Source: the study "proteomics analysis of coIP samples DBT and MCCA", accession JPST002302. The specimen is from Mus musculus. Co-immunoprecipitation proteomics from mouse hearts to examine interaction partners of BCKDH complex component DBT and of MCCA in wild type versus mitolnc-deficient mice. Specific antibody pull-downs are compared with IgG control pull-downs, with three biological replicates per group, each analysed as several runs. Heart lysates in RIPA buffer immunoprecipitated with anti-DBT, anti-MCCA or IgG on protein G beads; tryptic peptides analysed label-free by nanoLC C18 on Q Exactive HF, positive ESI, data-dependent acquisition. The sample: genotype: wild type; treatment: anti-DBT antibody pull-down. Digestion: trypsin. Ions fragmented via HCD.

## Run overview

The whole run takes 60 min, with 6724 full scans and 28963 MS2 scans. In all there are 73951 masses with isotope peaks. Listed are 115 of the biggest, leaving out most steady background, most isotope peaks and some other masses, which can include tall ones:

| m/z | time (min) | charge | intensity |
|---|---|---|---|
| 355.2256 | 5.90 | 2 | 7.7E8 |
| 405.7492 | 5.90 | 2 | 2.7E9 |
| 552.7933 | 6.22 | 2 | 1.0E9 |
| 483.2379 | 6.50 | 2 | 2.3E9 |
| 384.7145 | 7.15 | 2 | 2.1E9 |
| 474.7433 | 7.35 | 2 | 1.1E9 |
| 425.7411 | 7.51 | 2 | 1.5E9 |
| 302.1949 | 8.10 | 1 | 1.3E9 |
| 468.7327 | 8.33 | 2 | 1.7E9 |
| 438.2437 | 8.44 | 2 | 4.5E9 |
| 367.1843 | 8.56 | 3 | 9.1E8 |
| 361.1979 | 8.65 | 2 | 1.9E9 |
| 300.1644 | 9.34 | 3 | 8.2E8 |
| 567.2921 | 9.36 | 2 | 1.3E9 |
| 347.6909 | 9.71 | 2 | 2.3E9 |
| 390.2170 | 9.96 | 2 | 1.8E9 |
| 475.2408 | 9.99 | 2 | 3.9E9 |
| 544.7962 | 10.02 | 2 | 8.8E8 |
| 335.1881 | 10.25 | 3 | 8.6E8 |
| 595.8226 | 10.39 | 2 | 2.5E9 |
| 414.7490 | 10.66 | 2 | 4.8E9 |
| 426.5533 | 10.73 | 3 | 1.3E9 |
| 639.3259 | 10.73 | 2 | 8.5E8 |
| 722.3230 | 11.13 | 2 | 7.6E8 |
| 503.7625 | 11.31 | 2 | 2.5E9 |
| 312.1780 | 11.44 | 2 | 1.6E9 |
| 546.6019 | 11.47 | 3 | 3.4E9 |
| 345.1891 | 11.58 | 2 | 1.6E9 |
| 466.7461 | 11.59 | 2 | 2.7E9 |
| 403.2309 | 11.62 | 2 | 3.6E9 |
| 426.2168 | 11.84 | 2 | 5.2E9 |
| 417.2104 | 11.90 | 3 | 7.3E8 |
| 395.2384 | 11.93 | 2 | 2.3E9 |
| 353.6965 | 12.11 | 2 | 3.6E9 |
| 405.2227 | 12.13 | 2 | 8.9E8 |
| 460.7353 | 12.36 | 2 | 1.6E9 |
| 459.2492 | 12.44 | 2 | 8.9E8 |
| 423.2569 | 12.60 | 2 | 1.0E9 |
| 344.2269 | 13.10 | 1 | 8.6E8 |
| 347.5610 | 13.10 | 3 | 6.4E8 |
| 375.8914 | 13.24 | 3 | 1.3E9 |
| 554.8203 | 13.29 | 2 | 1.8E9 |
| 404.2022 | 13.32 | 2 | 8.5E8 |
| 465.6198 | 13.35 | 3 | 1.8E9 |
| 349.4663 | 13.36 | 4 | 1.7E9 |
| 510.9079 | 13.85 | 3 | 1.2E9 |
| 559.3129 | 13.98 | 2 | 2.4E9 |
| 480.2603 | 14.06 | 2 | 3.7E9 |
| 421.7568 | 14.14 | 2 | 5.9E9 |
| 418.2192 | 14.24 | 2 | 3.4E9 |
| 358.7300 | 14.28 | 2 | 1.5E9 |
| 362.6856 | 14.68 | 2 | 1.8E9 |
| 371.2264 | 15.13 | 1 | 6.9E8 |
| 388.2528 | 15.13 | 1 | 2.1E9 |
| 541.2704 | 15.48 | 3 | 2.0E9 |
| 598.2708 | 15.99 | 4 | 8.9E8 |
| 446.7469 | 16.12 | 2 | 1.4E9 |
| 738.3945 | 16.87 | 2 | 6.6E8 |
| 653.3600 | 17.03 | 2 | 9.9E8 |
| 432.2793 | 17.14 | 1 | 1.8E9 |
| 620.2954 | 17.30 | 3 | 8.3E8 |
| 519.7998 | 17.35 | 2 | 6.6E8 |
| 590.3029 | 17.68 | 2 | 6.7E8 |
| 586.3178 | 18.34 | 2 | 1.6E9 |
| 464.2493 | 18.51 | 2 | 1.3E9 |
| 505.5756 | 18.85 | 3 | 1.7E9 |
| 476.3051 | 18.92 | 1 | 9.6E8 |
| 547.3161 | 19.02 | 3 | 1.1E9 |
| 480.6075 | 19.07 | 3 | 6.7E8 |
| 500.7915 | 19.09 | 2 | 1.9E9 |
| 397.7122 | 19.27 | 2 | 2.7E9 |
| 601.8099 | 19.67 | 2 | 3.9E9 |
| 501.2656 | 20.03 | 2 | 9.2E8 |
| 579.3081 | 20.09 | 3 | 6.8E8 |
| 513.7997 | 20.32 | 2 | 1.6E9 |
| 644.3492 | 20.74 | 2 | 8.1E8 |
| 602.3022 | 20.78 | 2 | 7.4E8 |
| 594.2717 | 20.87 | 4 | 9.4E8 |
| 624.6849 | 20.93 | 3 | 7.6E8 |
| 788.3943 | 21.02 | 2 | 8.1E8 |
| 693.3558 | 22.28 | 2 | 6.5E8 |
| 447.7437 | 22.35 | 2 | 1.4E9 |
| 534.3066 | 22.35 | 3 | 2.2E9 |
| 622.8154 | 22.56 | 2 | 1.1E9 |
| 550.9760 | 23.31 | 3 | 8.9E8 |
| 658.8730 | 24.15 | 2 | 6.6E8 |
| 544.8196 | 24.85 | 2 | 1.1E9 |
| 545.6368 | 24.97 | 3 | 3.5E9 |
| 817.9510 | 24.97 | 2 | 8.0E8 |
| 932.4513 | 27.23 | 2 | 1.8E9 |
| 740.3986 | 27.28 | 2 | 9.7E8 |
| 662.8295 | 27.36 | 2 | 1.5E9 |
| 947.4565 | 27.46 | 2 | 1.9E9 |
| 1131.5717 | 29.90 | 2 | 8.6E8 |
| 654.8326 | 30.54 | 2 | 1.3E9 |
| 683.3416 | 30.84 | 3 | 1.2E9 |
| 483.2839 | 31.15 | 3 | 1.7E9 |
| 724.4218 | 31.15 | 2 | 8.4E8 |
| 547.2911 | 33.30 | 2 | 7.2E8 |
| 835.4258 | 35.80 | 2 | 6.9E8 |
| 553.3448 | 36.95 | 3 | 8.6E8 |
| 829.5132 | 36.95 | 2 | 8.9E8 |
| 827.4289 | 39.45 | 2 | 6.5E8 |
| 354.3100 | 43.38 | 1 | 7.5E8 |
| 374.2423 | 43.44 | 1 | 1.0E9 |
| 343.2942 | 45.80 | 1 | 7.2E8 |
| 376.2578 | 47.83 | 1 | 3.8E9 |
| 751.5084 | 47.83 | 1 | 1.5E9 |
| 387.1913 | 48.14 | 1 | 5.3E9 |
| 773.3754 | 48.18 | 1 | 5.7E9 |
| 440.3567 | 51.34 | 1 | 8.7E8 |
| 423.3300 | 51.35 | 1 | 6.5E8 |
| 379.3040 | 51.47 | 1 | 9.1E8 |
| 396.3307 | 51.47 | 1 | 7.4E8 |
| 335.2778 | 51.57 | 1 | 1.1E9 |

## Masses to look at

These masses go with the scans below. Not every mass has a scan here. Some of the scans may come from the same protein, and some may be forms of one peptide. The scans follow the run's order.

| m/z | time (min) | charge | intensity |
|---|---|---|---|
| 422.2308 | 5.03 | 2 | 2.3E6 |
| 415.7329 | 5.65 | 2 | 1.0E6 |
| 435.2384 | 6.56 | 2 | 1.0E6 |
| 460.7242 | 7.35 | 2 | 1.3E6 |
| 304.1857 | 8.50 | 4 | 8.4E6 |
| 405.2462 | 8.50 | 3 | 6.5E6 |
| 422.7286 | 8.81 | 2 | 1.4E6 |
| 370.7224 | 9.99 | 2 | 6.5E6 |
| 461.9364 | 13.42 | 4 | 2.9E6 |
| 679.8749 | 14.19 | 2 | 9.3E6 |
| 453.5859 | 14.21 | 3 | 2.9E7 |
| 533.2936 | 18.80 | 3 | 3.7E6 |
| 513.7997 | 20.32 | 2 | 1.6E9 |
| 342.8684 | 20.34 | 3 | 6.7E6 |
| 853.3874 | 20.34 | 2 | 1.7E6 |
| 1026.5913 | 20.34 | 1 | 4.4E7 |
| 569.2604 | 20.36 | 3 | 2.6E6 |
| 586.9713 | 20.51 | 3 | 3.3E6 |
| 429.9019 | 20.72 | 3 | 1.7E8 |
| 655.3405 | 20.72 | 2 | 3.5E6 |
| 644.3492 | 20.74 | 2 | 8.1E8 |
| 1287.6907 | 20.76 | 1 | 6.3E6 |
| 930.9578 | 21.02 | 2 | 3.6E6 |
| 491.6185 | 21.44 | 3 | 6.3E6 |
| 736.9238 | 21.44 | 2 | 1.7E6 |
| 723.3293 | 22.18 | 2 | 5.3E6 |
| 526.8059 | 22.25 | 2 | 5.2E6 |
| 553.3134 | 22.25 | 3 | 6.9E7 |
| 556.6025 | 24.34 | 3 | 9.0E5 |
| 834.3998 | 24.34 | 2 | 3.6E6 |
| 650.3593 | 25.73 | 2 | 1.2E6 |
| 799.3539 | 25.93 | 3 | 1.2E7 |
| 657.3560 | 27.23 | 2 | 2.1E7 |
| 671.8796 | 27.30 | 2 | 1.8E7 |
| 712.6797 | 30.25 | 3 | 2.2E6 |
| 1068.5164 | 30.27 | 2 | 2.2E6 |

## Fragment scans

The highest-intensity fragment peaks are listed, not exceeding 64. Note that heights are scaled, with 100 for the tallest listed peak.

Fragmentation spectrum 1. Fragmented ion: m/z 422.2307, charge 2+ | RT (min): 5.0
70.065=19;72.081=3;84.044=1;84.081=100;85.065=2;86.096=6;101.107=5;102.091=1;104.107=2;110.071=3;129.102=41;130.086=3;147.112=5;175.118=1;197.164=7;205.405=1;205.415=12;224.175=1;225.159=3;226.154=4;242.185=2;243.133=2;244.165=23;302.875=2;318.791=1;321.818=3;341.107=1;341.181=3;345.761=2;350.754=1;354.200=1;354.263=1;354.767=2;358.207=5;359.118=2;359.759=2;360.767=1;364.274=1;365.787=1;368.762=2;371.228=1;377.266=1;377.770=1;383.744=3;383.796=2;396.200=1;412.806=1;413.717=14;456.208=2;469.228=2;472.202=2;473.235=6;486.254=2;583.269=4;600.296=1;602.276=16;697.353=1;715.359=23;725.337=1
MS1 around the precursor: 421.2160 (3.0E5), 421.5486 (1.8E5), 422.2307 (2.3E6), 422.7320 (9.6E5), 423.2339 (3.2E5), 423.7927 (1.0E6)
Peptide: KLEDNPK, probability 0.99
Protein: Elongation factor 1-alpha 2 (Eef1a2, P62631)
Ions assigned: 84.081 = immonium K-NH3; 129.102 = y1-H2O; 244.165 = y2; 715.359 = y6; 70.065 = immonium P; 602.276 = y5; 413.717 = precursor-NH3++; 473.235 = y4; 86.096 = immonium L/I; 358.207 = y3; 101.107 = a1; 147.112 = y1; 583.269 = b5-NH3; 226.154 = y2-H2O; 225.159 = b2-NH3; 341.181 = y3-NH3; 130.086 = y1-NH3; 472.202 = int. LEDN; 242.185 = b2; 486.254 = b4; 359.118 = int. EDN; 243.133 = int. LE; 469.228 = b4-NH3; 456.208 = y4-NH3; 371.228 = b3; 341.107 = int. EDN-H2O; 224.175 = b2-H2O; 600.296 = b5; 354.200 = b3-NH3; 84.044 = immonium E-H2O; 697.353 = b6

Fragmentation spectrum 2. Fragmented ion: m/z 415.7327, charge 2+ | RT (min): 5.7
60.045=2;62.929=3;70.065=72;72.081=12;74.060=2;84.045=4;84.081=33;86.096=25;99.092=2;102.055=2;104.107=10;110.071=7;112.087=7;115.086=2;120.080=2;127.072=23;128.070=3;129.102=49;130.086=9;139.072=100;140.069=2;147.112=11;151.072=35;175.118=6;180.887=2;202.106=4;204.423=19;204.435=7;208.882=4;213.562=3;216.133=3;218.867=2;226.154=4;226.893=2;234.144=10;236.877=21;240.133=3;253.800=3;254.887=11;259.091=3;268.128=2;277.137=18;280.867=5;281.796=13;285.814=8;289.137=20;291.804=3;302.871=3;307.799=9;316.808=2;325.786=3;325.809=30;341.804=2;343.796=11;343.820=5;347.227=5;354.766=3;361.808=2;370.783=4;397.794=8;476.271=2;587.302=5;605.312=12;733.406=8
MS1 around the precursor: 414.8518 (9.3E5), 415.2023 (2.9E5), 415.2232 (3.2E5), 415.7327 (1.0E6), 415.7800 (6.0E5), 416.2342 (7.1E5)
Peptide: PKEESLK, probability 0.80
Ions assigned: 70.065 = immonium P; 129.102 = y1-H2O; 84.081 = immonium K-NH3; 86.096 = immonium L/I; 277.137 = b5-H2O++; 605.312 = y5; 147.112 = y1; 130.086 = y1-NH3; 733.406 = y6; 347.227 = y3; 587.302 = y5-H2O; 226.154 = b2; 84.045 = immonium E-H2O; 60.045 = immonium S; 476.271 = y4; 102.055 = immonium E

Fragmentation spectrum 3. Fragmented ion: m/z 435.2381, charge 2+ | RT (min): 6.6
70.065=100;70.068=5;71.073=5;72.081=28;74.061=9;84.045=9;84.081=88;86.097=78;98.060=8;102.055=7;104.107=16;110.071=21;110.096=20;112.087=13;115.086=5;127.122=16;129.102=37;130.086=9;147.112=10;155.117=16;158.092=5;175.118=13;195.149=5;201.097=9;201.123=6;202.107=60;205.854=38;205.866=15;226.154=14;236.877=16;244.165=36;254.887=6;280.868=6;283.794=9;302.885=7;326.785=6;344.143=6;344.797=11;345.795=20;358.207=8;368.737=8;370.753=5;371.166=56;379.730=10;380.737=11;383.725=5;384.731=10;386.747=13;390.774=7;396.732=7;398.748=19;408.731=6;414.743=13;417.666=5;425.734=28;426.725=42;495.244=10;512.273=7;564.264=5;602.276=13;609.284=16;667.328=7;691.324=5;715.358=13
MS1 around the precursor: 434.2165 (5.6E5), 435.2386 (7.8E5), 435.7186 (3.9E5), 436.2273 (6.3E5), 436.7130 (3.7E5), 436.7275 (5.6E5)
Relative to scan 1, the neutral mass is about 26.01 Da heavier. Shared peaks include scan 1's y1, y2, y3, y5 and y6. Moved by the same mass: scan 1's b4 to 512.273.
Peptide: (+26)-KLEDNPK, probability 0.80
Protein: Elongation factor 1-alpha 2 (Eef1a2, P62631), if the peptide is right
Ions assigned: 70.065 = immonium P; 84.081 = immonium K-NH3; 86.097 = immonium L/I; 426.725 = precursor-NH3++; 129.102 = y1-H2O; 244.165 = y2; 127.122 = a1; 609.284 = b5-NH3; 155.117 = b1; 226.154 = y2-H2O; 715.358 = y6; 602.276 = y5; 495.244 = b4-NH3; 147.112 = y1; 130.086 = y1-NH3; 84.045 = immonium E-H2O; 358.207 = y3; 512.273 = b4; 102.055 = immonium E

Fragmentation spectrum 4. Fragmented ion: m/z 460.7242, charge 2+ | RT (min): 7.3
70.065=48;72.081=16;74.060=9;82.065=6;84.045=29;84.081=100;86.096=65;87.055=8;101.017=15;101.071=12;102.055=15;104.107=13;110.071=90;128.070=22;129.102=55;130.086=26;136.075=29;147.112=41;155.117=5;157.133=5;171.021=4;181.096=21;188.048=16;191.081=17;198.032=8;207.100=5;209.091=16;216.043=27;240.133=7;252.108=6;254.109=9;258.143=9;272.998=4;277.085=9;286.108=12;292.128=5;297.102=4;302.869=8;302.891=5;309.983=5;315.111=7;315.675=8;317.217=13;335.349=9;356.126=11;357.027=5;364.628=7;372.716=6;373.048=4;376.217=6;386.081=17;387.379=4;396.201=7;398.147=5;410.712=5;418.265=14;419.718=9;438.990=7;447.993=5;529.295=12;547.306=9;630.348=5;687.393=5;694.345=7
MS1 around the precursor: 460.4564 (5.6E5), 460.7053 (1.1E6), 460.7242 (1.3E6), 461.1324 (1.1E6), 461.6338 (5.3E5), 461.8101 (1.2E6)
Peptide: EPM(ox)Q(deam)TGIK, probability 0.50; alternatively EPM(ox)Q(deam)TGLK, probability 0.50
Protein: ATP synthase F(1) complex subunit alpha, mitochondrial (Atp5f1a, Q03265)
Ions assigned, taking the likeliest candidate: 84.081 = immonium K-NH3; 86.096 = immonium L/I; 129.102 = y1-H2O; 70.065 = immonium P; 147.112 = y1; 84.045 = immonium E-H2O; 130.086 = y1-NH3; 209.091 = b2-H2O; 102.055 = a1; 418.265 = y4; 317.217 = y3; 529.295 = y5-H2O; 356.126 = b3-H2O; 547.306 = y5; 74.060 = immonium T; 396.201 = y7++; 694.345 = y6; 630.348 = y6-CH4SO

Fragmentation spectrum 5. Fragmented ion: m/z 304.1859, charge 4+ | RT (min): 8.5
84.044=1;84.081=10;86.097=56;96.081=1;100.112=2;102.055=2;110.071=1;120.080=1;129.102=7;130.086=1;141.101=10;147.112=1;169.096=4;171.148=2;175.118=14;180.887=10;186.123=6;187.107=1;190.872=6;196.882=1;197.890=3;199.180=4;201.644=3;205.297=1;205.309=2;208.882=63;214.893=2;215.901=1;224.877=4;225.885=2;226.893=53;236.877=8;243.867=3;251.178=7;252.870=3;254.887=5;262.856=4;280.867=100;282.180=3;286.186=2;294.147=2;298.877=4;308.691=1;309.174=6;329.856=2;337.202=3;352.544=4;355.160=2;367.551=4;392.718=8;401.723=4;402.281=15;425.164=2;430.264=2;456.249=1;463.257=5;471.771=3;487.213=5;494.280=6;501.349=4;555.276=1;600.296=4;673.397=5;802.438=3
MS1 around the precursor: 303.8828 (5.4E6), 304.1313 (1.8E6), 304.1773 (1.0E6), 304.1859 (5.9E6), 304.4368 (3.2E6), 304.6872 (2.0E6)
Peptide: LIK(cam)EGDVVKR, probability 0.85
Protein: ATP synthase F(1) complex subunit alpha, mitochondrial (Atp5f1a, Q03265)
Ions assigned: 86.097 = immonium L/I; 402.281 = y3; 175.118 = y1; 84.081 = immonium K-NH3; 392.718 = y7-H2O++; 251.178 = y4++; 494.280 = y8++; 673.397 = y6; 487.213 = int. K(cam)EGD; 401.723 = y7++; 199.180 = a2; 367.551 = y9+++; 501.349 = y4; 337.202 = y6++; 802.438 = y7; 201.644 = y3++; 329.856 = y8+++; 286.186 = y2-NH3; 102.055 = immonium E; 84.044 = immonium E-H2O; 308.691 = y5++

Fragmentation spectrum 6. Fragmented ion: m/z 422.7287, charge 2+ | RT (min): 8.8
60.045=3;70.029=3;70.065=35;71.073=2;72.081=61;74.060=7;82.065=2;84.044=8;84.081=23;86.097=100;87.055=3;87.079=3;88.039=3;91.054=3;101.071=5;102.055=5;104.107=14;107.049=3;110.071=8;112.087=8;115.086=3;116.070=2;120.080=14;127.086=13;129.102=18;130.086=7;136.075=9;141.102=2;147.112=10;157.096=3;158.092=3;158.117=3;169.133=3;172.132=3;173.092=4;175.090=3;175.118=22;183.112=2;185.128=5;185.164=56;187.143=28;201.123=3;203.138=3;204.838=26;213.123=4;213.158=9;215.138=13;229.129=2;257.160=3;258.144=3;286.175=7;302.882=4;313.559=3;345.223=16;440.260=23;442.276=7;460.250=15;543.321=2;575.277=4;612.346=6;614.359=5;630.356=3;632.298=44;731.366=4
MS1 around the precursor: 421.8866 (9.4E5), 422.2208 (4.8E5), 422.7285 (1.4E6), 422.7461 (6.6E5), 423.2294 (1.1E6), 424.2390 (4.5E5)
Peptide: LVGN(deam)DVAR, probability 0.99
Protein: Lipoprotein lipase (Lpl, P11152)
Ions assigned: 86.097 = immonium L/I; 72.081 = immonium V; 185.164 = a2; 632.298 = y6; 175.118 = y1; 129.102 = int. VG-CO; 345.223 = y3; 460.250 = y4; 213.158 = b2; 112.087 = immonium R-NH3; 575.277 = y5; 731.366 = y7; 88.039 = immonium D; 158.092 = y1-NH3; 157.096 = int. VG; 229.129 = y2-NH3

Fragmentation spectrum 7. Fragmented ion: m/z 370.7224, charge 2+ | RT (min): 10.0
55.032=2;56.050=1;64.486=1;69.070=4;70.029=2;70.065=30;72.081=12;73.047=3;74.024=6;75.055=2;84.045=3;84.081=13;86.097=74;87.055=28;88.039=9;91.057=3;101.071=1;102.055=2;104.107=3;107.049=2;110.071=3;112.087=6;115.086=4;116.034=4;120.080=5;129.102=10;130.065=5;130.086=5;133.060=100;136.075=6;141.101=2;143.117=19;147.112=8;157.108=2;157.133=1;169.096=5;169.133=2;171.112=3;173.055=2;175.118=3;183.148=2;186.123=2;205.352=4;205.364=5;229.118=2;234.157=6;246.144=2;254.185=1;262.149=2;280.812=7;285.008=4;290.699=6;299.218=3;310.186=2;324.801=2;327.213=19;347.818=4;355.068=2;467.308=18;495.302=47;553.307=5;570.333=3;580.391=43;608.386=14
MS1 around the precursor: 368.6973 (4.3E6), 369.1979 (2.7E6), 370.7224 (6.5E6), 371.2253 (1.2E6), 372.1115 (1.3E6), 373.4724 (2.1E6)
Peptide: GIRPAIN, probability 0.85
Protein: ATP synthase F(1) complex subunit alpha, mitochondrial (Atp5f1a, Q03265)
Ions assigned: 133.060 = y1; 86.097 = immonium L/I; 495.302 = b5; 580.391 = a6; 70.065 = immonium P; 87.055 = immonium N; 327.213 = b3; 143.117 = a2; 467.308 = a5; 608.386 = b6; 112.087 = immonium R-NH3; 169.096 = int. PA; 553.307 = y5-NH3; 116.034 = y1-NH3; 171.112 = b2; 570.333 = y5; 299.218 = a3; 229.118 = y2-NH3; 141.101 = int. PA-CO; 246.144 = y2; 310.186 = b3-NH3

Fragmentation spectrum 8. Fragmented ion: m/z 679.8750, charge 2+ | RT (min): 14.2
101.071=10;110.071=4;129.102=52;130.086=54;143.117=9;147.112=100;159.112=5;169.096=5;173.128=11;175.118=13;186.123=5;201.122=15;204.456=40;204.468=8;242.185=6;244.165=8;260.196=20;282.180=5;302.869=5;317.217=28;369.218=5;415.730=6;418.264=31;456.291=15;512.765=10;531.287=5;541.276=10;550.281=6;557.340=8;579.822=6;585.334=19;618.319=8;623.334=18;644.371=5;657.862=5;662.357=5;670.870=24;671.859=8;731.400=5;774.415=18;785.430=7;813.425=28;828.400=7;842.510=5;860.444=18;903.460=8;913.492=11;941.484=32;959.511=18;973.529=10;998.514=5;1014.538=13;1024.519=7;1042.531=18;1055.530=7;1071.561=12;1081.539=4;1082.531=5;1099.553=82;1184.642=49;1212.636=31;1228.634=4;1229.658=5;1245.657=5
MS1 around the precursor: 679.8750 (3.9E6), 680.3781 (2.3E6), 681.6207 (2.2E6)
Peptide: ISVREPMQTGIK, probability 0.99
Protein: ATP synthase F(1) complex subunit alpha, mitochondrial (Atp5f1a, Q03265)
Ions assigned: 147.112 = y1; 1099.553 = b10; 130.086 = y1-NH3; 129.102 = y1-H2O; 1184.642 = a11; 941.484 = b8; 1212.636 = b11; 418.264 = y4; 317.217 = y3; 813.425 = b7; 670.870 = precursor-H2O++; 260.196 = y2; 585.334 = b5; 774.415 = y7; 623.334 = y11++; 1042.531 = b9; 201.122 = b2; 456.291 = b4; 1014.538 = a9; 1071.561 = a10; 913.492 = a8; 173.128 = a2; 101.071 = immonium Q; 512.765 = b9-H2O++; 541.276 = b10-H2O++; 557.340 = a5; 903.460 = y8; 785.430 = a7; 1024.519 = b9-H2O; 579.822 = y10++; 550.281 = b10++; 242.185 = y2-H2O; 282.180 = b3-H2O; 1082.531 = b10-NH3; 1245.657 = y11; 1228.634 = y11-NH3; 1081.539 = b10-H2O

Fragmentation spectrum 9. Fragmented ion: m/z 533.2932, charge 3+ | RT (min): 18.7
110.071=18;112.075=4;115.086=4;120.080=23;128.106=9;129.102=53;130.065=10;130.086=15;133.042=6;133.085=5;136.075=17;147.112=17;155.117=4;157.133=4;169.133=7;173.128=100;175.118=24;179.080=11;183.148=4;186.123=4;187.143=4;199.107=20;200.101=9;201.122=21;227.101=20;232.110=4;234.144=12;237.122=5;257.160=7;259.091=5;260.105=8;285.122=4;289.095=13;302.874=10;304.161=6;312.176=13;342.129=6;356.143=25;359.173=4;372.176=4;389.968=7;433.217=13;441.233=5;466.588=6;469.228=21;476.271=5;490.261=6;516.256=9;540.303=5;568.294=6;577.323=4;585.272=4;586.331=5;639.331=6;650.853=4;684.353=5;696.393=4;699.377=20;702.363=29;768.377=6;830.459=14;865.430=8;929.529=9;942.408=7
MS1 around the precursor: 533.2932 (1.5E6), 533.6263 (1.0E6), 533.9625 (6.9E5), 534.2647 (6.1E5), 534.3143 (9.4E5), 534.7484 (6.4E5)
Peptide: TVPEELVKPEELSK, probability 0.99
Protein: Pre-mRNA-processing factor 19 (Prpf19, Q99KP6)
Ions assigned: 173.128 = a2; 129.102 = y1-H2O; 702.363 = y6; 356.143 = int. PEE; 469.228 = int. PEEL; 201.122 = b2; 699.377 = y12++; 147.112 = y1; 130.086 = y1-NH3; 830.459 = y7; 234.144 = y2; 929.529 = y8; 466.588 = y12+++; 568.294 = int. PEELV; 476.271 = y4; 586.331 = y10++; 684.353 = y6-H2O; 650.853 = y11++; 696.393 = int. PEELVK; 372.176 = int. EEL; 577.323 = y10-H2O++

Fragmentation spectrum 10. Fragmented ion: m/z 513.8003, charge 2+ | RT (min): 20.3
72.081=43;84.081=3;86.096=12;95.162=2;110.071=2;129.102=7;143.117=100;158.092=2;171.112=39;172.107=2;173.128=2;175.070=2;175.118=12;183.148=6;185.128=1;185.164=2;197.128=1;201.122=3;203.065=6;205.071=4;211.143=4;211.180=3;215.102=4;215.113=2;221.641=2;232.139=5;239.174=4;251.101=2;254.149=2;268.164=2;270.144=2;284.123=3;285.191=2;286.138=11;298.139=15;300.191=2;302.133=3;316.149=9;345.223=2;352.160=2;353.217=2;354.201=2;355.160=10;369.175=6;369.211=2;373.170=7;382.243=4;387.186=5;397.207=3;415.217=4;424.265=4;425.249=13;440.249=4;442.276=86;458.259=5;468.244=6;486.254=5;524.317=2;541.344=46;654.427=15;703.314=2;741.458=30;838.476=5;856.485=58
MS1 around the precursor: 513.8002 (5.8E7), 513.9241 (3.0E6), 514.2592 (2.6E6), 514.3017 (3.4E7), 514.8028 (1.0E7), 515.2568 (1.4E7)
Peptide: AVDSLVPIGR, probability 0.99
Protein: ATP synthase F(1) complex subunit alpha, mitochondrial (Atp5f1a, Q03265)
Ions assigned: 143.117 = a2; 442.276 = y4; 856.485 = y8; 541.344 = y5; 72.081 = immonium V; 171.112 = b2; 741.458 = y7; 298.139 = int. DSL-H2O; 654.427 = y6; 425.249 = y4-NH3; 86.096 = immonium L/I; 175.118 = y1; 286.138 = b3; 355.160 = b4-H2O; 316.149 = int. DSL; 373.170 = b4; 203.065 = int. DS; 183.148 = int. PI-CO; 468.244 = b5-H2O; 232.139 = y2; 838.476 = y8-H2O; 486.254 = b5; 458.259 = a5; 211.143 = int. PI; 415.217 = int. VDSL; 215.102 = int. VD; 424.265 = y4-H2O; 201.122 = int. SL; 284.123 = int. VDS-H2O; 302.133 = int. VDS; 215.113 = y2-NH3; 345.223 = y3; 173.128 = int. SL-CO; 158.092 = y1-NH3; 175.070 = int. DS-CO; 300.191 = int. SLV; 524.317 = y5-NH3; 268.164 = int. PIG; 197.128 = int. VP

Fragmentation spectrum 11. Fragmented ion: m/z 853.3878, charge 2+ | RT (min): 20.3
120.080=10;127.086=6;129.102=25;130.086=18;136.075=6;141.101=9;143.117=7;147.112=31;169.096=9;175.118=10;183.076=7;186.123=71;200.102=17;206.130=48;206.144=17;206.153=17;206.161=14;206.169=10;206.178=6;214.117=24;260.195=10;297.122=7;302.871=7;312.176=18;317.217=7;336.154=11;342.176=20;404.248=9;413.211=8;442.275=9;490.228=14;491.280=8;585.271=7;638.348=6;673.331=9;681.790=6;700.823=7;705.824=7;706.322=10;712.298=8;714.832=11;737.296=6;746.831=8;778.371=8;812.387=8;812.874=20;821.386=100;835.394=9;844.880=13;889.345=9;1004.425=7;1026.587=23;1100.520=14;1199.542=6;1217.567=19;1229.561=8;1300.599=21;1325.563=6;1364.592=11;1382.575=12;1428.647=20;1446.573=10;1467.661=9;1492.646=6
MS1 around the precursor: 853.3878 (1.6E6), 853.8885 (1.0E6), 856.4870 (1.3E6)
Peptide: NVQAEEM(ox)VEFSSGLK with a sodium ion in place of a proton (+21.982 Da); the site is not settled, probability 0.90
Protein: ATP synthase F(1) complex subunit alpha, mitochondrial (Atp5f1a, Q03265)
Ions assigned: 821.386 = precursor-CH4SO++; 186.123 = a2; 147.112 = y1; 129.102 = y1-H2O; 214.117 = b2; 1300.599 = y12-CH4SO; 1428.647 = y13-CH4SO; 342.176 = b3; 130.086 = y1-NH3; 1100.520 = y10-CH4SO; 1382.575 = b13-CH4SO; 714.832 = y13-CH4SO++; 1364.592 = y12; 1446.573 = b13; 120.080 = immonium F; 260.195 = y2; 404.248 = y4; 413.211 = b4; 746.831 = y13++; 1229.561 = y11-CH4SO; 491.280 = y5; 317.217 = y3; 1004.425 = b9-CH4SO; 1325.563 = b12-CH4SO; 638.348 = y6; 1492.646 = y13

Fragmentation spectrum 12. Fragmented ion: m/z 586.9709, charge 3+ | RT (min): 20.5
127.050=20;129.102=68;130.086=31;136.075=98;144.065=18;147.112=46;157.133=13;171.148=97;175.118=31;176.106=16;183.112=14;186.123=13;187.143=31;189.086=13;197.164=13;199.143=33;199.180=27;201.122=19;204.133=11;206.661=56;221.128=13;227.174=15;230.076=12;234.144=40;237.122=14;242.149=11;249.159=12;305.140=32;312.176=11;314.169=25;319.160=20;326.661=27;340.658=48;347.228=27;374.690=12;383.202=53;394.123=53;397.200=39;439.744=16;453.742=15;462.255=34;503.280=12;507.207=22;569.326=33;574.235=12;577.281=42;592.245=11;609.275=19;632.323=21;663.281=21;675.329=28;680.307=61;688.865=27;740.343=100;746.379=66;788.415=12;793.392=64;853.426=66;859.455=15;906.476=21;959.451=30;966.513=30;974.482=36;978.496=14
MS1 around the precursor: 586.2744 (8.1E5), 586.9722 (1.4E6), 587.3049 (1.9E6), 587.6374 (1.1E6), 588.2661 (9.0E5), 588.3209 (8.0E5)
Peptide: DNGK(cam)HALIIYDDLSK, probability 0.50; alternatively DNGKH(cam)ALIIYDDLSK, probability 0.15
Protein: ATP synthase F(1) complex subunit alpha, mitochondrial (Atp5f1a, Q03265), if the peptide is right
Ions assigned, taking the likeliest candidate: 740.343 = y6; 136.075 = immonium Y; 129.102 = y1-H2O; 853.426 = y7; 793.392 = b7; 680.307 = b6; 394.123 = int. YDD; 340.658 = b6++; 147.112 = y1; 577.281 = y5; 234.144 = y2; 397.200 = b7++; 462.255 = y4; 305.140 = b5++; 130.086 = y1-NH3; 966.513 = y8; 199.180 = int. LI-CO; 347.228 = y3; 507.207 = int. IYDD; 663.281 = b6-NH3; 906.476 = b8; 609.275 = b5; 201.122 = int. LS; 453.742 = b8++; 227.174 = int. LI; 183.112 = int. LS-H2O; 230.076 = b2; 592.245 = b5-NH3

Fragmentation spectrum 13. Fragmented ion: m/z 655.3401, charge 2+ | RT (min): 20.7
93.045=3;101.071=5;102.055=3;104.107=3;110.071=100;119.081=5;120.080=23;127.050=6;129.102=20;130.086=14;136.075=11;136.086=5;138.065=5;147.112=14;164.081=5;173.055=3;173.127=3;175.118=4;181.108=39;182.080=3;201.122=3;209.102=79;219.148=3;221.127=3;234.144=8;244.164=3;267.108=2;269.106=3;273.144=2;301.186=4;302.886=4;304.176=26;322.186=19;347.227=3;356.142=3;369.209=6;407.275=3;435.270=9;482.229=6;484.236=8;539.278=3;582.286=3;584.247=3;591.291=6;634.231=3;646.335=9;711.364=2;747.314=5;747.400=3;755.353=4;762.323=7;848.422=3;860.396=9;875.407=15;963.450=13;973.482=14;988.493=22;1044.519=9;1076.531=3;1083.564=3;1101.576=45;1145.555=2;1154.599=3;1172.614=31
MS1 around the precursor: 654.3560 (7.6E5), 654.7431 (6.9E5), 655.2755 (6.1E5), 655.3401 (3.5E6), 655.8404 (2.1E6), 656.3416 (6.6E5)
Peptide: HALIIYDDLSK, carrying a sodium ion in place of a proton (+21.982 Da) at an undetermined site, probability 0.90
Protein: ATP synthase F(1) complex subunit alpha, mitochondrial (Atp5f1a, Q03265)
Ions assigned: 110.071 = immonium H; 209.102 = b2; 1101.576 = y9; 181.108 = a2; 1172.614 = y10; 304.176 = b3-H2O; 988.493 = y8; 129.102 = y1-H2O; 322.186 = b3; 875.407 = y7; 130.086 = y1-NH3; 147.112 = y1; 963.450 = b8; 136.075 = immonium Y; 435.270 = b4; 646.335 = precursor-H2O++; 234.144 = y2; 762.323 = y6; 482.229 = b8++; 1083.564 = y9-H2O; 848.422 = b7; 407.275 = a4; 201.122 = int. LS; 582.286 = b10++; 1076.531 = b9; 347.227 = y3; 1154.599 = y10-H2O; 173.127 = int. LS-CO; 1145.555 = b10-H2O

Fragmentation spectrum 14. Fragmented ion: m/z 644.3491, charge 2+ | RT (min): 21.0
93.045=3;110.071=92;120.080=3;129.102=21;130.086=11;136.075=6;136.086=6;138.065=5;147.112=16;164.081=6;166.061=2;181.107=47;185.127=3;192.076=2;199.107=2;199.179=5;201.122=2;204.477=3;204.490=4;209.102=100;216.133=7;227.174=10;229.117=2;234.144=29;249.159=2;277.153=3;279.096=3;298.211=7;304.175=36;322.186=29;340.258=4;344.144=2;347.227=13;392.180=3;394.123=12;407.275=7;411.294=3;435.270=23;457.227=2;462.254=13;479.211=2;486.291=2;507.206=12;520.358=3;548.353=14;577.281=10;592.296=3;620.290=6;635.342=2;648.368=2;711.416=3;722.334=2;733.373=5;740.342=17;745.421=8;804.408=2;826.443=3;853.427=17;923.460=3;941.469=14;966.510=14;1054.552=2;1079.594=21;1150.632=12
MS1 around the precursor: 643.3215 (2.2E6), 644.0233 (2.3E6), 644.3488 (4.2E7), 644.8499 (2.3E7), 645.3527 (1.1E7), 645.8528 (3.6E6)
Against scan 13, the neutral mass is about 21.98 Da lighter. The peaks in common include that scan's b2, b3, b4, y1, y2 and y3. Moved by the same mass: that scan's b7 to 826.443, b8 to 941.469, b9 to 1054.552, y6 to 740.342, y7 to 853.427.
Peptide: HALIIYDDLSK, probability 0.99
Protein: ATP synthase F(1) complex subunit alpha, mitochondrial (Atp5f1a, Q03265)
Ions assigned: 209.102 = b2; 110.071 = immonium H; 181.107 = a2; 304.175 = b3-H2O; 234.144 = y2; 322.186 = b3; 435.270 = b4; 129.102 = y1-H2O; 1079.594 = y9; 740.342 = y6; 853.427 = y7; 147.112 = y1; 966.510 = y8; 548.353 = b5; 941.469 = b8; 462.254 = y4; 347.227 = y3; 394.123 = int. YDD; 1150.632 = y10; 507.206 = int. IYDD; 130.086 = y1-NH3; 227.174 = int. LI; 577.281 = y5; 216.133 = y2-H2O; 298.211 = int. ALI; 407.275 = a4; 136.075 = immonium Y; 199.179 = int. LI-CO; 340.258 = int. LII; 392.180 = int. IYD; 826.443 = b7; 185.127 = int. AL; 411.294 = int. ALII; 923.460 = b8-H2O; 279.096 = int. YD; 711.416 = b6; 277.153 = int. IY; 520.358 = a5; 635.342 = precursor-H2O++; 201.122 = int. LS; 344.144 = int. DDL; 249.159 = int. IY-CO; 1054.552 = b9; 722.334 = y6-H2O; 229.117 = int. DL

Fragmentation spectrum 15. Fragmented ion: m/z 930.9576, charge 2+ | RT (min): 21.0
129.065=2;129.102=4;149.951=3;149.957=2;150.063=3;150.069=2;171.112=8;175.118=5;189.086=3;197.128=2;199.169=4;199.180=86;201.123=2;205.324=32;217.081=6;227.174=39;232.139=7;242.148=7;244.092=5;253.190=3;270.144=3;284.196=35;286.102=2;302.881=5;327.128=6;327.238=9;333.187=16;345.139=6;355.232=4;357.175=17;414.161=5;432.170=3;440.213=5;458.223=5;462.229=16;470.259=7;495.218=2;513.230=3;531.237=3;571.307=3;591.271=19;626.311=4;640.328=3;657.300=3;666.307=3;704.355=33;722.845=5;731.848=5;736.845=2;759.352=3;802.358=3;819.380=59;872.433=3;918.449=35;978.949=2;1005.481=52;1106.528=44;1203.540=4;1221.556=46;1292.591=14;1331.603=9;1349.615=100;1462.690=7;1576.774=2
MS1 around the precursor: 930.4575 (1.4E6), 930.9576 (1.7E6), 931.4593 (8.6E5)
Peptide: ERILGADTSVDLEETGR, probability 0.90
Protein: ATP synthase F(1) complex subunit alpha, mitochondrial (Atp5f1a, Q03265)
Ions assigned: 1349.615 = y13; 199.180 = int. IL-CO; 819.380 = y7; 1005.481 = y9; 1221.556 = y11; 1106.528 = y10; 227.174 = int. IL; 918.449 = y8; 284.196 = int. ILG; 704.355 = y6; 591.271 = y5; 357.175 = int. LGAD; 462.229 = y4; 333.187 = y3; 1292.591 = y12; 1331.603 = y13-H2O; 171.112 = int. LG; 1462.690 = y14; 232.139 = y2; 242.148 = int. LGA; 345.139 = int. GADT; 217.081 = int. DT; 244.092 = int. GAD; 175.118 = y1; 722.845 = y14-H2O++; 731.848 = y14++; 355.232 = int. ILGA; 1203.540 = y11-H2O; 666.307 = y13-H2O++; 802.358 = y7-NH3; 189.086 = int. TS; 129.065 = int. GA

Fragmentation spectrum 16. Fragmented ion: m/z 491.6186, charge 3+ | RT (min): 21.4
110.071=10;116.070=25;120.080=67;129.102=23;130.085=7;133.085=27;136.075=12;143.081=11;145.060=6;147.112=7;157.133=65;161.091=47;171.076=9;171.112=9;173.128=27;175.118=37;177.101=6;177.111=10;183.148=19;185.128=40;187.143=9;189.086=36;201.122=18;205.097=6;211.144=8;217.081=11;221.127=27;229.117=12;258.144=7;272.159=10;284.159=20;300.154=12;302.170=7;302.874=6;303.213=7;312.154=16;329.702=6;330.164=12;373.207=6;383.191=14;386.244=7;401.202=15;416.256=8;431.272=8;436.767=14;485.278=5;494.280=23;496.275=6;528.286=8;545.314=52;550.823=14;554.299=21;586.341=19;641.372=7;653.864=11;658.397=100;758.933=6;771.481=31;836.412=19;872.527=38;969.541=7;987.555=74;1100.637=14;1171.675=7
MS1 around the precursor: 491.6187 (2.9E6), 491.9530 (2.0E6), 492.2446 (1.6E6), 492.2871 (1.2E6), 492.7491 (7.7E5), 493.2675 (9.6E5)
Peptide: TSIAIDTIINQKR, probability 0.99
Protein: ATP synthase F(1) complex subunit alpha, mitochondrial (Atp5f1a, Q03265)
Ions assigned: 658.397 = y5; 987.555 = y8; 157.133 = int. IA-CO; 545.314 = y4; 161.091 = a2; 185.128 = int. IA; 872.527 = y7; 175.118 = y1; 189.086 = b2; 771.481 = y6; 173.128 = int. SI-CO; 494.280 = y8++; 284.159 = b3-H2O; 586.341 = y10++; 201.122 = int. SI; 312.154 = int. IDT-H2O; 401.202 = int. AIDT; 436.767 = y7++; 550.823 = y9++; 1100.637 = y9; 229.117 = int. ID; 330.164 = int. IDT; 300.154 = int. AID; 217.081 = int. DT; 272.159 = int. SIA; 171.076 = b2-H2O; 528.286 = y4-NH3; 431.272 = y3; 303.213 = y2; 641.372 = y5-NH3; 969.541 = y8-H2O; 1171.675 = y10; 386.244 = y6++; 302.170 = b3; 329.702 = y5++; 373.207 = b4; 485.278 = y8-H2O++

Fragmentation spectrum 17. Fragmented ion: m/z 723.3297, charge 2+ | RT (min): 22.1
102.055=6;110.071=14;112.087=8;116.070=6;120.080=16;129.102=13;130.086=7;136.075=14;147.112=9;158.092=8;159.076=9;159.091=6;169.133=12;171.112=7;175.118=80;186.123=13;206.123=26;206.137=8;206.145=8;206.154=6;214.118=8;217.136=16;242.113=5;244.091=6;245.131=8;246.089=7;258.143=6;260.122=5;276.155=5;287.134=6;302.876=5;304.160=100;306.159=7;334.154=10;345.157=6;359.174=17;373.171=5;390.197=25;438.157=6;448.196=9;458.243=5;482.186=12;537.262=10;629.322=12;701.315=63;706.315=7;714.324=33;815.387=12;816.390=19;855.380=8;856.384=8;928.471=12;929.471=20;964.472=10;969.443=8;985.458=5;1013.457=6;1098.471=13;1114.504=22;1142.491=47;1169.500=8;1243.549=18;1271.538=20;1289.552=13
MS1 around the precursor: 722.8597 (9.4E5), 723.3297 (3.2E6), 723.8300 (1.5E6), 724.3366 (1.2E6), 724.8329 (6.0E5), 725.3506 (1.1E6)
Peptide: TGTAEMSSILEER plus a sodium ion in place of a proton (+21.982 Da), site not determined, probability 0.90
Protein: ATP synthase F(1) complex subunit alpha, mitochondrial (Atp5f1a, Q03265)
Ions assigned: 304.160 = y2; 175.118 = y1; 1142.491 = b11; 714.324 = precursor-H2O++; 1114.504 = a11; 1271.538 = b12; 1243.549 = a12; 1098.471 = y9-NH3; 482.186 = b5; 964.472 = y8; 159.076 = b2; 158.092 = y1-NH3; 1169.500 = y10-NH3; 112.087 = immonium R-NH3; 287.134 = y2-NH3; 102.055 = immonium E; 1013.457 = b10; 260.122 = b3; 242.113 = b3-H2O; 985.458 = a10

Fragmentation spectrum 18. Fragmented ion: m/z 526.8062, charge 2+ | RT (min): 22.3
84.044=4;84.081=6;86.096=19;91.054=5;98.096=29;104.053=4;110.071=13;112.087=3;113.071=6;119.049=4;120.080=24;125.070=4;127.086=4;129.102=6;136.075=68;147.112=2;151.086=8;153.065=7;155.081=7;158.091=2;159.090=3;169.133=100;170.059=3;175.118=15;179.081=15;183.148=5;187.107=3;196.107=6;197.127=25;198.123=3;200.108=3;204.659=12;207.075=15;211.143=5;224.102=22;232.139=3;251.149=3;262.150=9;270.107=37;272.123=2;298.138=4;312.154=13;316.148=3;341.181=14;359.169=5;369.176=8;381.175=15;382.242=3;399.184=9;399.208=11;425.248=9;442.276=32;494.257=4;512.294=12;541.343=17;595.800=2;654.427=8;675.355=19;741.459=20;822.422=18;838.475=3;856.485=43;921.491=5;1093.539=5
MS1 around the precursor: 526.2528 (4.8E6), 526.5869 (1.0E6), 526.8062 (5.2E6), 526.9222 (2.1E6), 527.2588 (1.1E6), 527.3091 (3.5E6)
Against scan 10, the neutral mass is about 26.01 Da heavier. Recurring here: that scan's y1, y2, y4, y5, y6, y7 and y8. Shifted by that mass: scan 10's b2 to 197.127, b3 to 312.154, b4 to 399.184.
Peptide: (+26)-AVDSLVPIGR, probability 0.80
Protein: ATP synthase F(1) complex subunit alpha, mitochondrial (Atp5f1a, Q03265), if the peptide is right
Ions assigned: 169.133 = a2; 856.485 = y8; 442.276 = y4; 197.127 = b2; 741.459 = y7; 86.096 = immonium L/I; 541.343 = y5; 175.118 = y1; 381.175 = b4-H2O; 312.154 = b3; 425.248 = y4-NH3; 399.184 = b4; 654.427 = y6; 183.148 = int. PI-CO; 211.143 = int. PI; 298.138 = int. DSL-H2O; 494.257 = b5-H2O; 838.475 = y8-H2O; 232.139 = y2; 316.148 = int. DSL; 112.087 = immonium R-NH3; 158.091 = y1-NH3

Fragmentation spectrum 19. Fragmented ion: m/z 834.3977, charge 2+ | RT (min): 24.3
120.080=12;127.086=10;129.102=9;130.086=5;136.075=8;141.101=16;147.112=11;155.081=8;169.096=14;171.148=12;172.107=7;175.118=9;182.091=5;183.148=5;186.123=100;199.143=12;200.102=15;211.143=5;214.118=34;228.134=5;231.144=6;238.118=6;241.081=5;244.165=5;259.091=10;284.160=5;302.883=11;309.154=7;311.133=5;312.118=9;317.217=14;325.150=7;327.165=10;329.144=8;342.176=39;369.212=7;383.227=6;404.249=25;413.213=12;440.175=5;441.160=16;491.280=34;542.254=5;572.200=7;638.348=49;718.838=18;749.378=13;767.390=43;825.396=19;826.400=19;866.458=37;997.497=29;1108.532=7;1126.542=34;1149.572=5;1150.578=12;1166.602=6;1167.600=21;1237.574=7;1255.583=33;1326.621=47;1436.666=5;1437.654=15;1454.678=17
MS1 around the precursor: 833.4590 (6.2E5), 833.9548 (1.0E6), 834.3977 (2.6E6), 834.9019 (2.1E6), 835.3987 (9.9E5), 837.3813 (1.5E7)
Relative to scan 11, the neutral mass is about 37.98 Da lighter. Shared peaks include that scan's b2, b3, b4, y1, y3, y4, y5 and y6. Moved by the same mass: scan 11's y12 to 1326.621, y13 to 1454.678.
Peptide: NVQAEEMVEFSSGLK, probability 0.99
Protein: ATP synthase F(1) complex subunit alpha, mitochondrial (Atp5f1a, Q03265)
Ions assigned: 186.123 = a2; 638.348 = y6; 1326.621 = y12; 767.390 = y7; 342.176 = b3; 866.458 = y8; 491.280 = y5; 1126.542 = y10; 214.118 = b2; 1255.583 = y11; 997.497 = y9; 404.249 = y4; 825.396 = precursor-H2O++; 718.838 = y13-H2O++; 1454.678 = y13; 1437.654 = y13-NH3; 200.102 = int. QA; 317.217 = y3; 749.378 = y7-H2O; 413.213 = b4; 120.080 = immonium F; 147.112 = y1; 259.091 = int. EE; 129.102 = y1-H2O; 329.144 = int. QAE; 1237.574 = y11-H2O; 1108.532 = y10-H2O; 172.107 = int. QA-CO; 325.150 = b3-NH3; 542.254 = b5; 228.134 = int. VQ; 130.086 = y1-NH3; 1436.666 = y13-H2O; 241.081 = int. EE-H2O; 311.133 = int. QAE-H2O

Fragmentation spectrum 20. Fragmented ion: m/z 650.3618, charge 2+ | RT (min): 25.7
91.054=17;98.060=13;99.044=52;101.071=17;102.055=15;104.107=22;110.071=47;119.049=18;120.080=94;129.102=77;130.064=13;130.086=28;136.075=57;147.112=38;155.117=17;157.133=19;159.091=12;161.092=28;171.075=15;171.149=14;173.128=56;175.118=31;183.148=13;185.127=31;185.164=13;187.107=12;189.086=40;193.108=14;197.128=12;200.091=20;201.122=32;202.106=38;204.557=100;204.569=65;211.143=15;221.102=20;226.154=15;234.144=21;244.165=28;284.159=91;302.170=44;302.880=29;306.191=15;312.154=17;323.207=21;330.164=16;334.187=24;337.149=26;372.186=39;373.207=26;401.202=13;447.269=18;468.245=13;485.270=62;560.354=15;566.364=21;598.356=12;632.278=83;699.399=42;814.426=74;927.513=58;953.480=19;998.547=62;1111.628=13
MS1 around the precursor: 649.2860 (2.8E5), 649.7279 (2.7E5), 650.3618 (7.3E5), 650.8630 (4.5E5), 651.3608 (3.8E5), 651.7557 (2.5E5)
Compared with scan 16, this peptide measures about 173.12 Da lighter. The peaks in common include that scan's b2, b3 and b4. Moved by the same mass: that scan's y4 to 372.186 (y3 here), y5 to 485.270 (y4 here), y6 to 598.356 (y5 here), y7 to 699.399 (y6 here), y8 to 814.426 (y7 here).
Peptide: TSIAIDTIIN(-nh3)QK, probability 0.65; alternatively TSIAIDTIINQ(-nh3)K, probability 0.10
Protein: ATP synthase F(1) complex subunit alpha, mitochondrial (Atp5f1a, Q03265), if the peptide is right
Ions assigned, taking the likeliest candidate: 284.159 = b3-H2O; 129.102 = y1-H2O; 814.426 = y7; 998.547 = y9; 485.270 = y4; 927.513 = y8; 302.170 = b3; 699.399 = y6; 189.086 = b2; 372.186 = y3; 147.112 = y1; 130.086 = y1-NH3; 161.092 = a2; 373.207 = b4; 101.071 = immonium Q; 312.154 = int. IDT-H2O; 330.164 = int. IDT; 171.075 = b2-H2O; 468.245 = y4-NH3; 1111.628 = y10; 401.202 = int. AIDT; 598.356 = y5

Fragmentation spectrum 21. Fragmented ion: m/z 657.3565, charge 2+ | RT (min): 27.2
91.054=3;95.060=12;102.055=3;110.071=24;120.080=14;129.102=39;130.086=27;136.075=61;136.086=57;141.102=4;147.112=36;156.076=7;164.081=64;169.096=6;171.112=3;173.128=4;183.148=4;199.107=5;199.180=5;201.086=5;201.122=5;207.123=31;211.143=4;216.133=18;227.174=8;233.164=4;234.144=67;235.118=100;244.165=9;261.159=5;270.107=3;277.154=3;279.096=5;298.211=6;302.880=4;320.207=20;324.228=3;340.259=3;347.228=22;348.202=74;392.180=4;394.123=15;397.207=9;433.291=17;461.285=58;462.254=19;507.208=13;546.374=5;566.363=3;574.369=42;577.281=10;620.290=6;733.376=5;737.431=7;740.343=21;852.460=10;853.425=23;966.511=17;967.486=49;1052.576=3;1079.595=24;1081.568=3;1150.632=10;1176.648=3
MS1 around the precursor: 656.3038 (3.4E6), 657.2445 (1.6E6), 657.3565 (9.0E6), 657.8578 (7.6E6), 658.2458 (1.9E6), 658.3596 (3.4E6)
Relative to scan 14, the neutral mass is about 26.01 Da heavier. The peaks in common include scan 14's y3, y4, y5, y6, y7, y8, y9 and y10. Moved by the same mass: scan 14's b2 to 235.118, b3 to 348.202, b4 to 461.285, b5 to 574.369, b6 to 737.431.
Peptide: (+26)-HALIIYDDLSK, probability 0.90
Protein: ATP synthase F(1) complex subunit alpha, mitochondrial (Atp5f1a, Q03265)
Ions assigned: 235.118 = b2; 348.202 = b3; 234.144 = y2; 164.081 = b1; 136.075 = immonium Y; 461.285 = b4; 136.086 = a1; 967.486 = b8; 574.369 = b5; 129.102 = y1-H2O; 147.112 = y1; 207.123 = a2; 130.086 = y1-NH3; 1079.595 = y9; 110.071 = immonium H; 853.425 = y7; 347.228 = y3; 740.343 = y6; 320.207 = a3; 462.254 = y4; 216.133 = y2-H2O; 966.511 = y8; 433.291 = a4; 394.123 = int. YDD; 507.208 = int. IYDD; 852.460 = b7; 1150.632 = y10; 577.281 = y5; 227.174 = int. LI; 737.431 = b6; 298.211 = int. ALI; 546.374 = a5; 201.122 = int. LS; 279.096 = int. YD; 199.180 = int. LI-CO; 173.128 = int. LS-CO; 392.180 = int. IYD; 277.154 = int. IY; 340.259 = int. LII

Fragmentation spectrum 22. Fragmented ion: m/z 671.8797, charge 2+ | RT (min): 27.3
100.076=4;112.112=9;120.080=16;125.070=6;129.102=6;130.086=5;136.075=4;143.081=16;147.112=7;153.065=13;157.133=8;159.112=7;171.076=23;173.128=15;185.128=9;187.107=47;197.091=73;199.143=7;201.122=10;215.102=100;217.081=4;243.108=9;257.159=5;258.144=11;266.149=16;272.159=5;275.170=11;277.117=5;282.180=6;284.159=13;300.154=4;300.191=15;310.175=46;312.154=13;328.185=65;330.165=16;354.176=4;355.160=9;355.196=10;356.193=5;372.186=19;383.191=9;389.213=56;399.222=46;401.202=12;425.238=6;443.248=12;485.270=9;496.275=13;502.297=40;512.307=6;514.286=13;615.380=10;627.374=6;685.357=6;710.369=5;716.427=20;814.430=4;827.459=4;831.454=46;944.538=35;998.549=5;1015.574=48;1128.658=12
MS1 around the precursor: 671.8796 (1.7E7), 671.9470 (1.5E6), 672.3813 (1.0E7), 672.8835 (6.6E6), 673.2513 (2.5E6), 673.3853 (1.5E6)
Peptide: (+26)-TSIAIDTIINQK, probability 0.90
Protein: ATP synthase F(1) complex subunit alpha, mitochondrial (Atp5f1a, Q03265)
Ions assigned: 215.102 = b2; 197.091 = b2-H2O; 328.185 = b3; 389.213 = y3; 1015.574 = y9; 187.107 = a2; 831.454 = y7; 399.222 = b4; 310.175 = b3-H2O; 502.297 = y4; 944.538 = y8; 716.427 = y6; 372.186 = y3-NH3; 330.165 = int. IDT; 300.191 = a3; 173.128 = int. SI-CO; 312.154 = int. IDT-H2O; 443.248 = int. IDTI; 1128.658 = y10; 401.202 = int. AIDT; 275.170 = y2; 258.144 = y2-NH3; 201.122 = int. SI; 615.380 = y5; 485.270 = y4-NH3; 243.108 = int. NQ; 185.128 = int. IA; 157.133 = int. IA-CO; 147.112 = y1; 129.102 = y1-H2O; 512.307 = b5; 257.159 = y2-H2O; 272.159 = int. SIA; 998.549 = y9-NH3; 130.086 = y1-NH3; 356.193 = int. INQ; 710.369 = b7-H2O; 100.076 = a1; 814.430 = y7-NH3; 217.081 = int. DT; 300.154 = int. AID

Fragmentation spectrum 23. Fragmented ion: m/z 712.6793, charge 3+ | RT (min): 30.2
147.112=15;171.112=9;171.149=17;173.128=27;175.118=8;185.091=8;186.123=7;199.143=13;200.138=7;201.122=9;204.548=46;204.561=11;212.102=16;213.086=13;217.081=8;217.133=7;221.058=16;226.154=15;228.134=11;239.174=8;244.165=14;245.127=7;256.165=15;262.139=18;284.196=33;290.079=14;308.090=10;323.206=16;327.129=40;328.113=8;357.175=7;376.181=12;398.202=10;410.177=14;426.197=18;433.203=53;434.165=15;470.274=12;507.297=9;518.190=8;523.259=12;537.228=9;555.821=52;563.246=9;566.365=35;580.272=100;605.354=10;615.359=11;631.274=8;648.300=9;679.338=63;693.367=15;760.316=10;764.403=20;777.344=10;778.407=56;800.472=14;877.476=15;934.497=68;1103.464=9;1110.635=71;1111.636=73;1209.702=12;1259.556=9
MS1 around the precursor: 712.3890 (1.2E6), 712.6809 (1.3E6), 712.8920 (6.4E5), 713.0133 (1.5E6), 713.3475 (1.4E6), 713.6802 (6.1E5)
Peptide: GM(diox)SLNLEPDNVGVVVFGNDK, probability 0.85
Protein: ATP synthase F(1) complex subunit alpha, mitochondrial (Atp5f1a, Q03265)
Ions assigned: 580.272 = y5; 934.497 = y9; 679.338 = y6; 778.407 = y7; 433.203 = y4; 327.129 = int. PDN; 426.197 = int. PDNV; 262.139 = y2; 221.058 = b2; 877.476 = y8; 256.165 = int. VGV; 147.112 = y1; 434.165 = int. FGND; 290.079 = b3-H2O; 376.181 = y3; 777.344 = b7; 308.090 = b3; 760.316 = b7-NH3; 648.300 = b6; 1103.464 = b10; 563.246 = y5-NH3; 1259.556 = b12; 518.190 = b5-NH3; 631.274 = b6-NH3; 357.175 = int. NLE

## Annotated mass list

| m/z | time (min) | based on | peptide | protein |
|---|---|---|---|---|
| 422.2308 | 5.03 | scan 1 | KLEDNPK | Eef1a2 |
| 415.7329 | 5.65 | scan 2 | PKEESLK (uncertain) | - |
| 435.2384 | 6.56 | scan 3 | (+26)-KLEDNPK (uncertain) | Eef1a2, if the peptide is right |
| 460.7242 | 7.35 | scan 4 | EPM(ox)Q(deam)TGIK (I or L uncertain) | Atp5f1a |
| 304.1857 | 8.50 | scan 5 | LIK(cam)EGDVVKR | Atp5f1a |
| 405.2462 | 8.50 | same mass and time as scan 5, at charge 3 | LIK(cam)EGDVVKR | Atp5f1a |
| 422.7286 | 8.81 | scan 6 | LVGN(deam)DVAR | Lpl |
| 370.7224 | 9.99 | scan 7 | GIRPAIN | Atp5f1a |
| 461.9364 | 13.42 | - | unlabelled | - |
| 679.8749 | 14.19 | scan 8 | ISVREPMQTGIK | Atp5f1a |
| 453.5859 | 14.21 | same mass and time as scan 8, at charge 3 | ISVREPMQTGIK | Atp5f1a |
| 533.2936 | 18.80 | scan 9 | TVPEELVKPEELSK | Prpf19 |
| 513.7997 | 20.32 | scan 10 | AVDSLVPIGR | Atp5f1a |
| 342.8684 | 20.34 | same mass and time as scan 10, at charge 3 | AVDSLVPIGR | Atp5f1a |
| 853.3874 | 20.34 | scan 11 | NVQAEEM(ox)VEFSSGLK and a sodium ion in place of a proton (+21.982 Da), position not fixed by the fragments | Atp5f1a |
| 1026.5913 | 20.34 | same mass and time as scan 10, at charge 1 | AVDSLVPIGR | Atp5f1a |
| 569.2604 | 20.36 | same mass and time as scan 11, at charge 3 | NVQAEEM(ox)VEFSSGLK with a sodium ion in place of a proton (+21.982 Da); the site is not settled | Atp5f1a |
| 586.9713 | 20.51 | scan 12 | DNGK(cam)HALIIYDDLSK (uncertain) | Atp5f1a, if the peptide is right |
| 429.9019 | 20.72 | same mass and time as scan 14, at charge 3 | HALIIYDDLSK | Atp5f1a |
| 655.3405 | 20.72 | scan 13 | HALIIYDDLSK, carrying a sodium ion in place of a proton (+21.982 Da) at an undetermined site | Atp5f1a |
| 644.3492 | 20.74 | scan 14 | HALIIYDDLSK | Atp5f1a |
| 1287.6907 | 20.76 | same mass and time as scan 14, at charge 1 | HALIIYDDLSK | Atp5f1a |
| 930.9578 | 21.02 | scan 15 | ERILGADTSVDLEETGR | Atp5f1a |
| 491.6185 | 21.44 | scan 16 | TSIAIDTIINQKR | Atp5f1a |
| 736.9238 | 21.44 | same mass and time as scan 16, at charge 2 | TSIAIDTIINQKR | Atp5f1a |
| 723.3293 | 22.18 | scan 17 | TGTAEMSSILEER plus a sodium ion in place of a proton (+21.982 Da), site not determined | Atp5f1a |
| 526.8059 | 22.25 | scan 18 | (+26)-AVDSLVPIGR (uncertain) | Atp5f1a, if the peptide is right |
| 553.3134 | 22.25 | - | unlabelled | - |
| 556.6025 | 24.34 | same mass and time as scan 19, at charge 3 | NVQAEEMVEFSSGLK | Atp5f1a |
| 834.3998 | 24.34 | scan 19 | NVQAEEMVEFSSGLK | Atp5f1a |
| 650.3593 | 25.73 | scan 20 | TSIAIDTIIN(-nh3)QK (uncertain) | Atp5f1a, if the peptide is right |
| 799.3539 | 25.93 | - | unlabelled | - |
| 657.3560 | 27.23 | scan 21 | (+26)-HALIIYDDLSK | Atp5f1a |
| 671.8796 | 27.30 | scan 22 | (+26)-TSIAIDTIINQK | Atp5f1a |
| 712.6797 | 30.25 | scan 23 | GM(diox)SLNLEPDNVGVVVFGNDK | Atp5f1a |
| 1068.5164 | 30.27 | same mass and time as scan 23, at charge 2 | GM(diox)SLNLEPDNVGVVVFGNDK | Atp5f1a |

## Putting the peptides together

- Scans 4, 5, 7, 8, 10, 11, 13, 14, 15, 16, 17, 19, 21, 22 and 23: 12 peptides of ATP synthase F(1) complex subunit alpha, mitochondrial (Atp5f1a, Q03265). These scans cover residues 46-73, 89-133, 183-204, 219-231, 306-316 and 403-409 of its 553 residues. Scans 12, 18 and 20 may belong here too.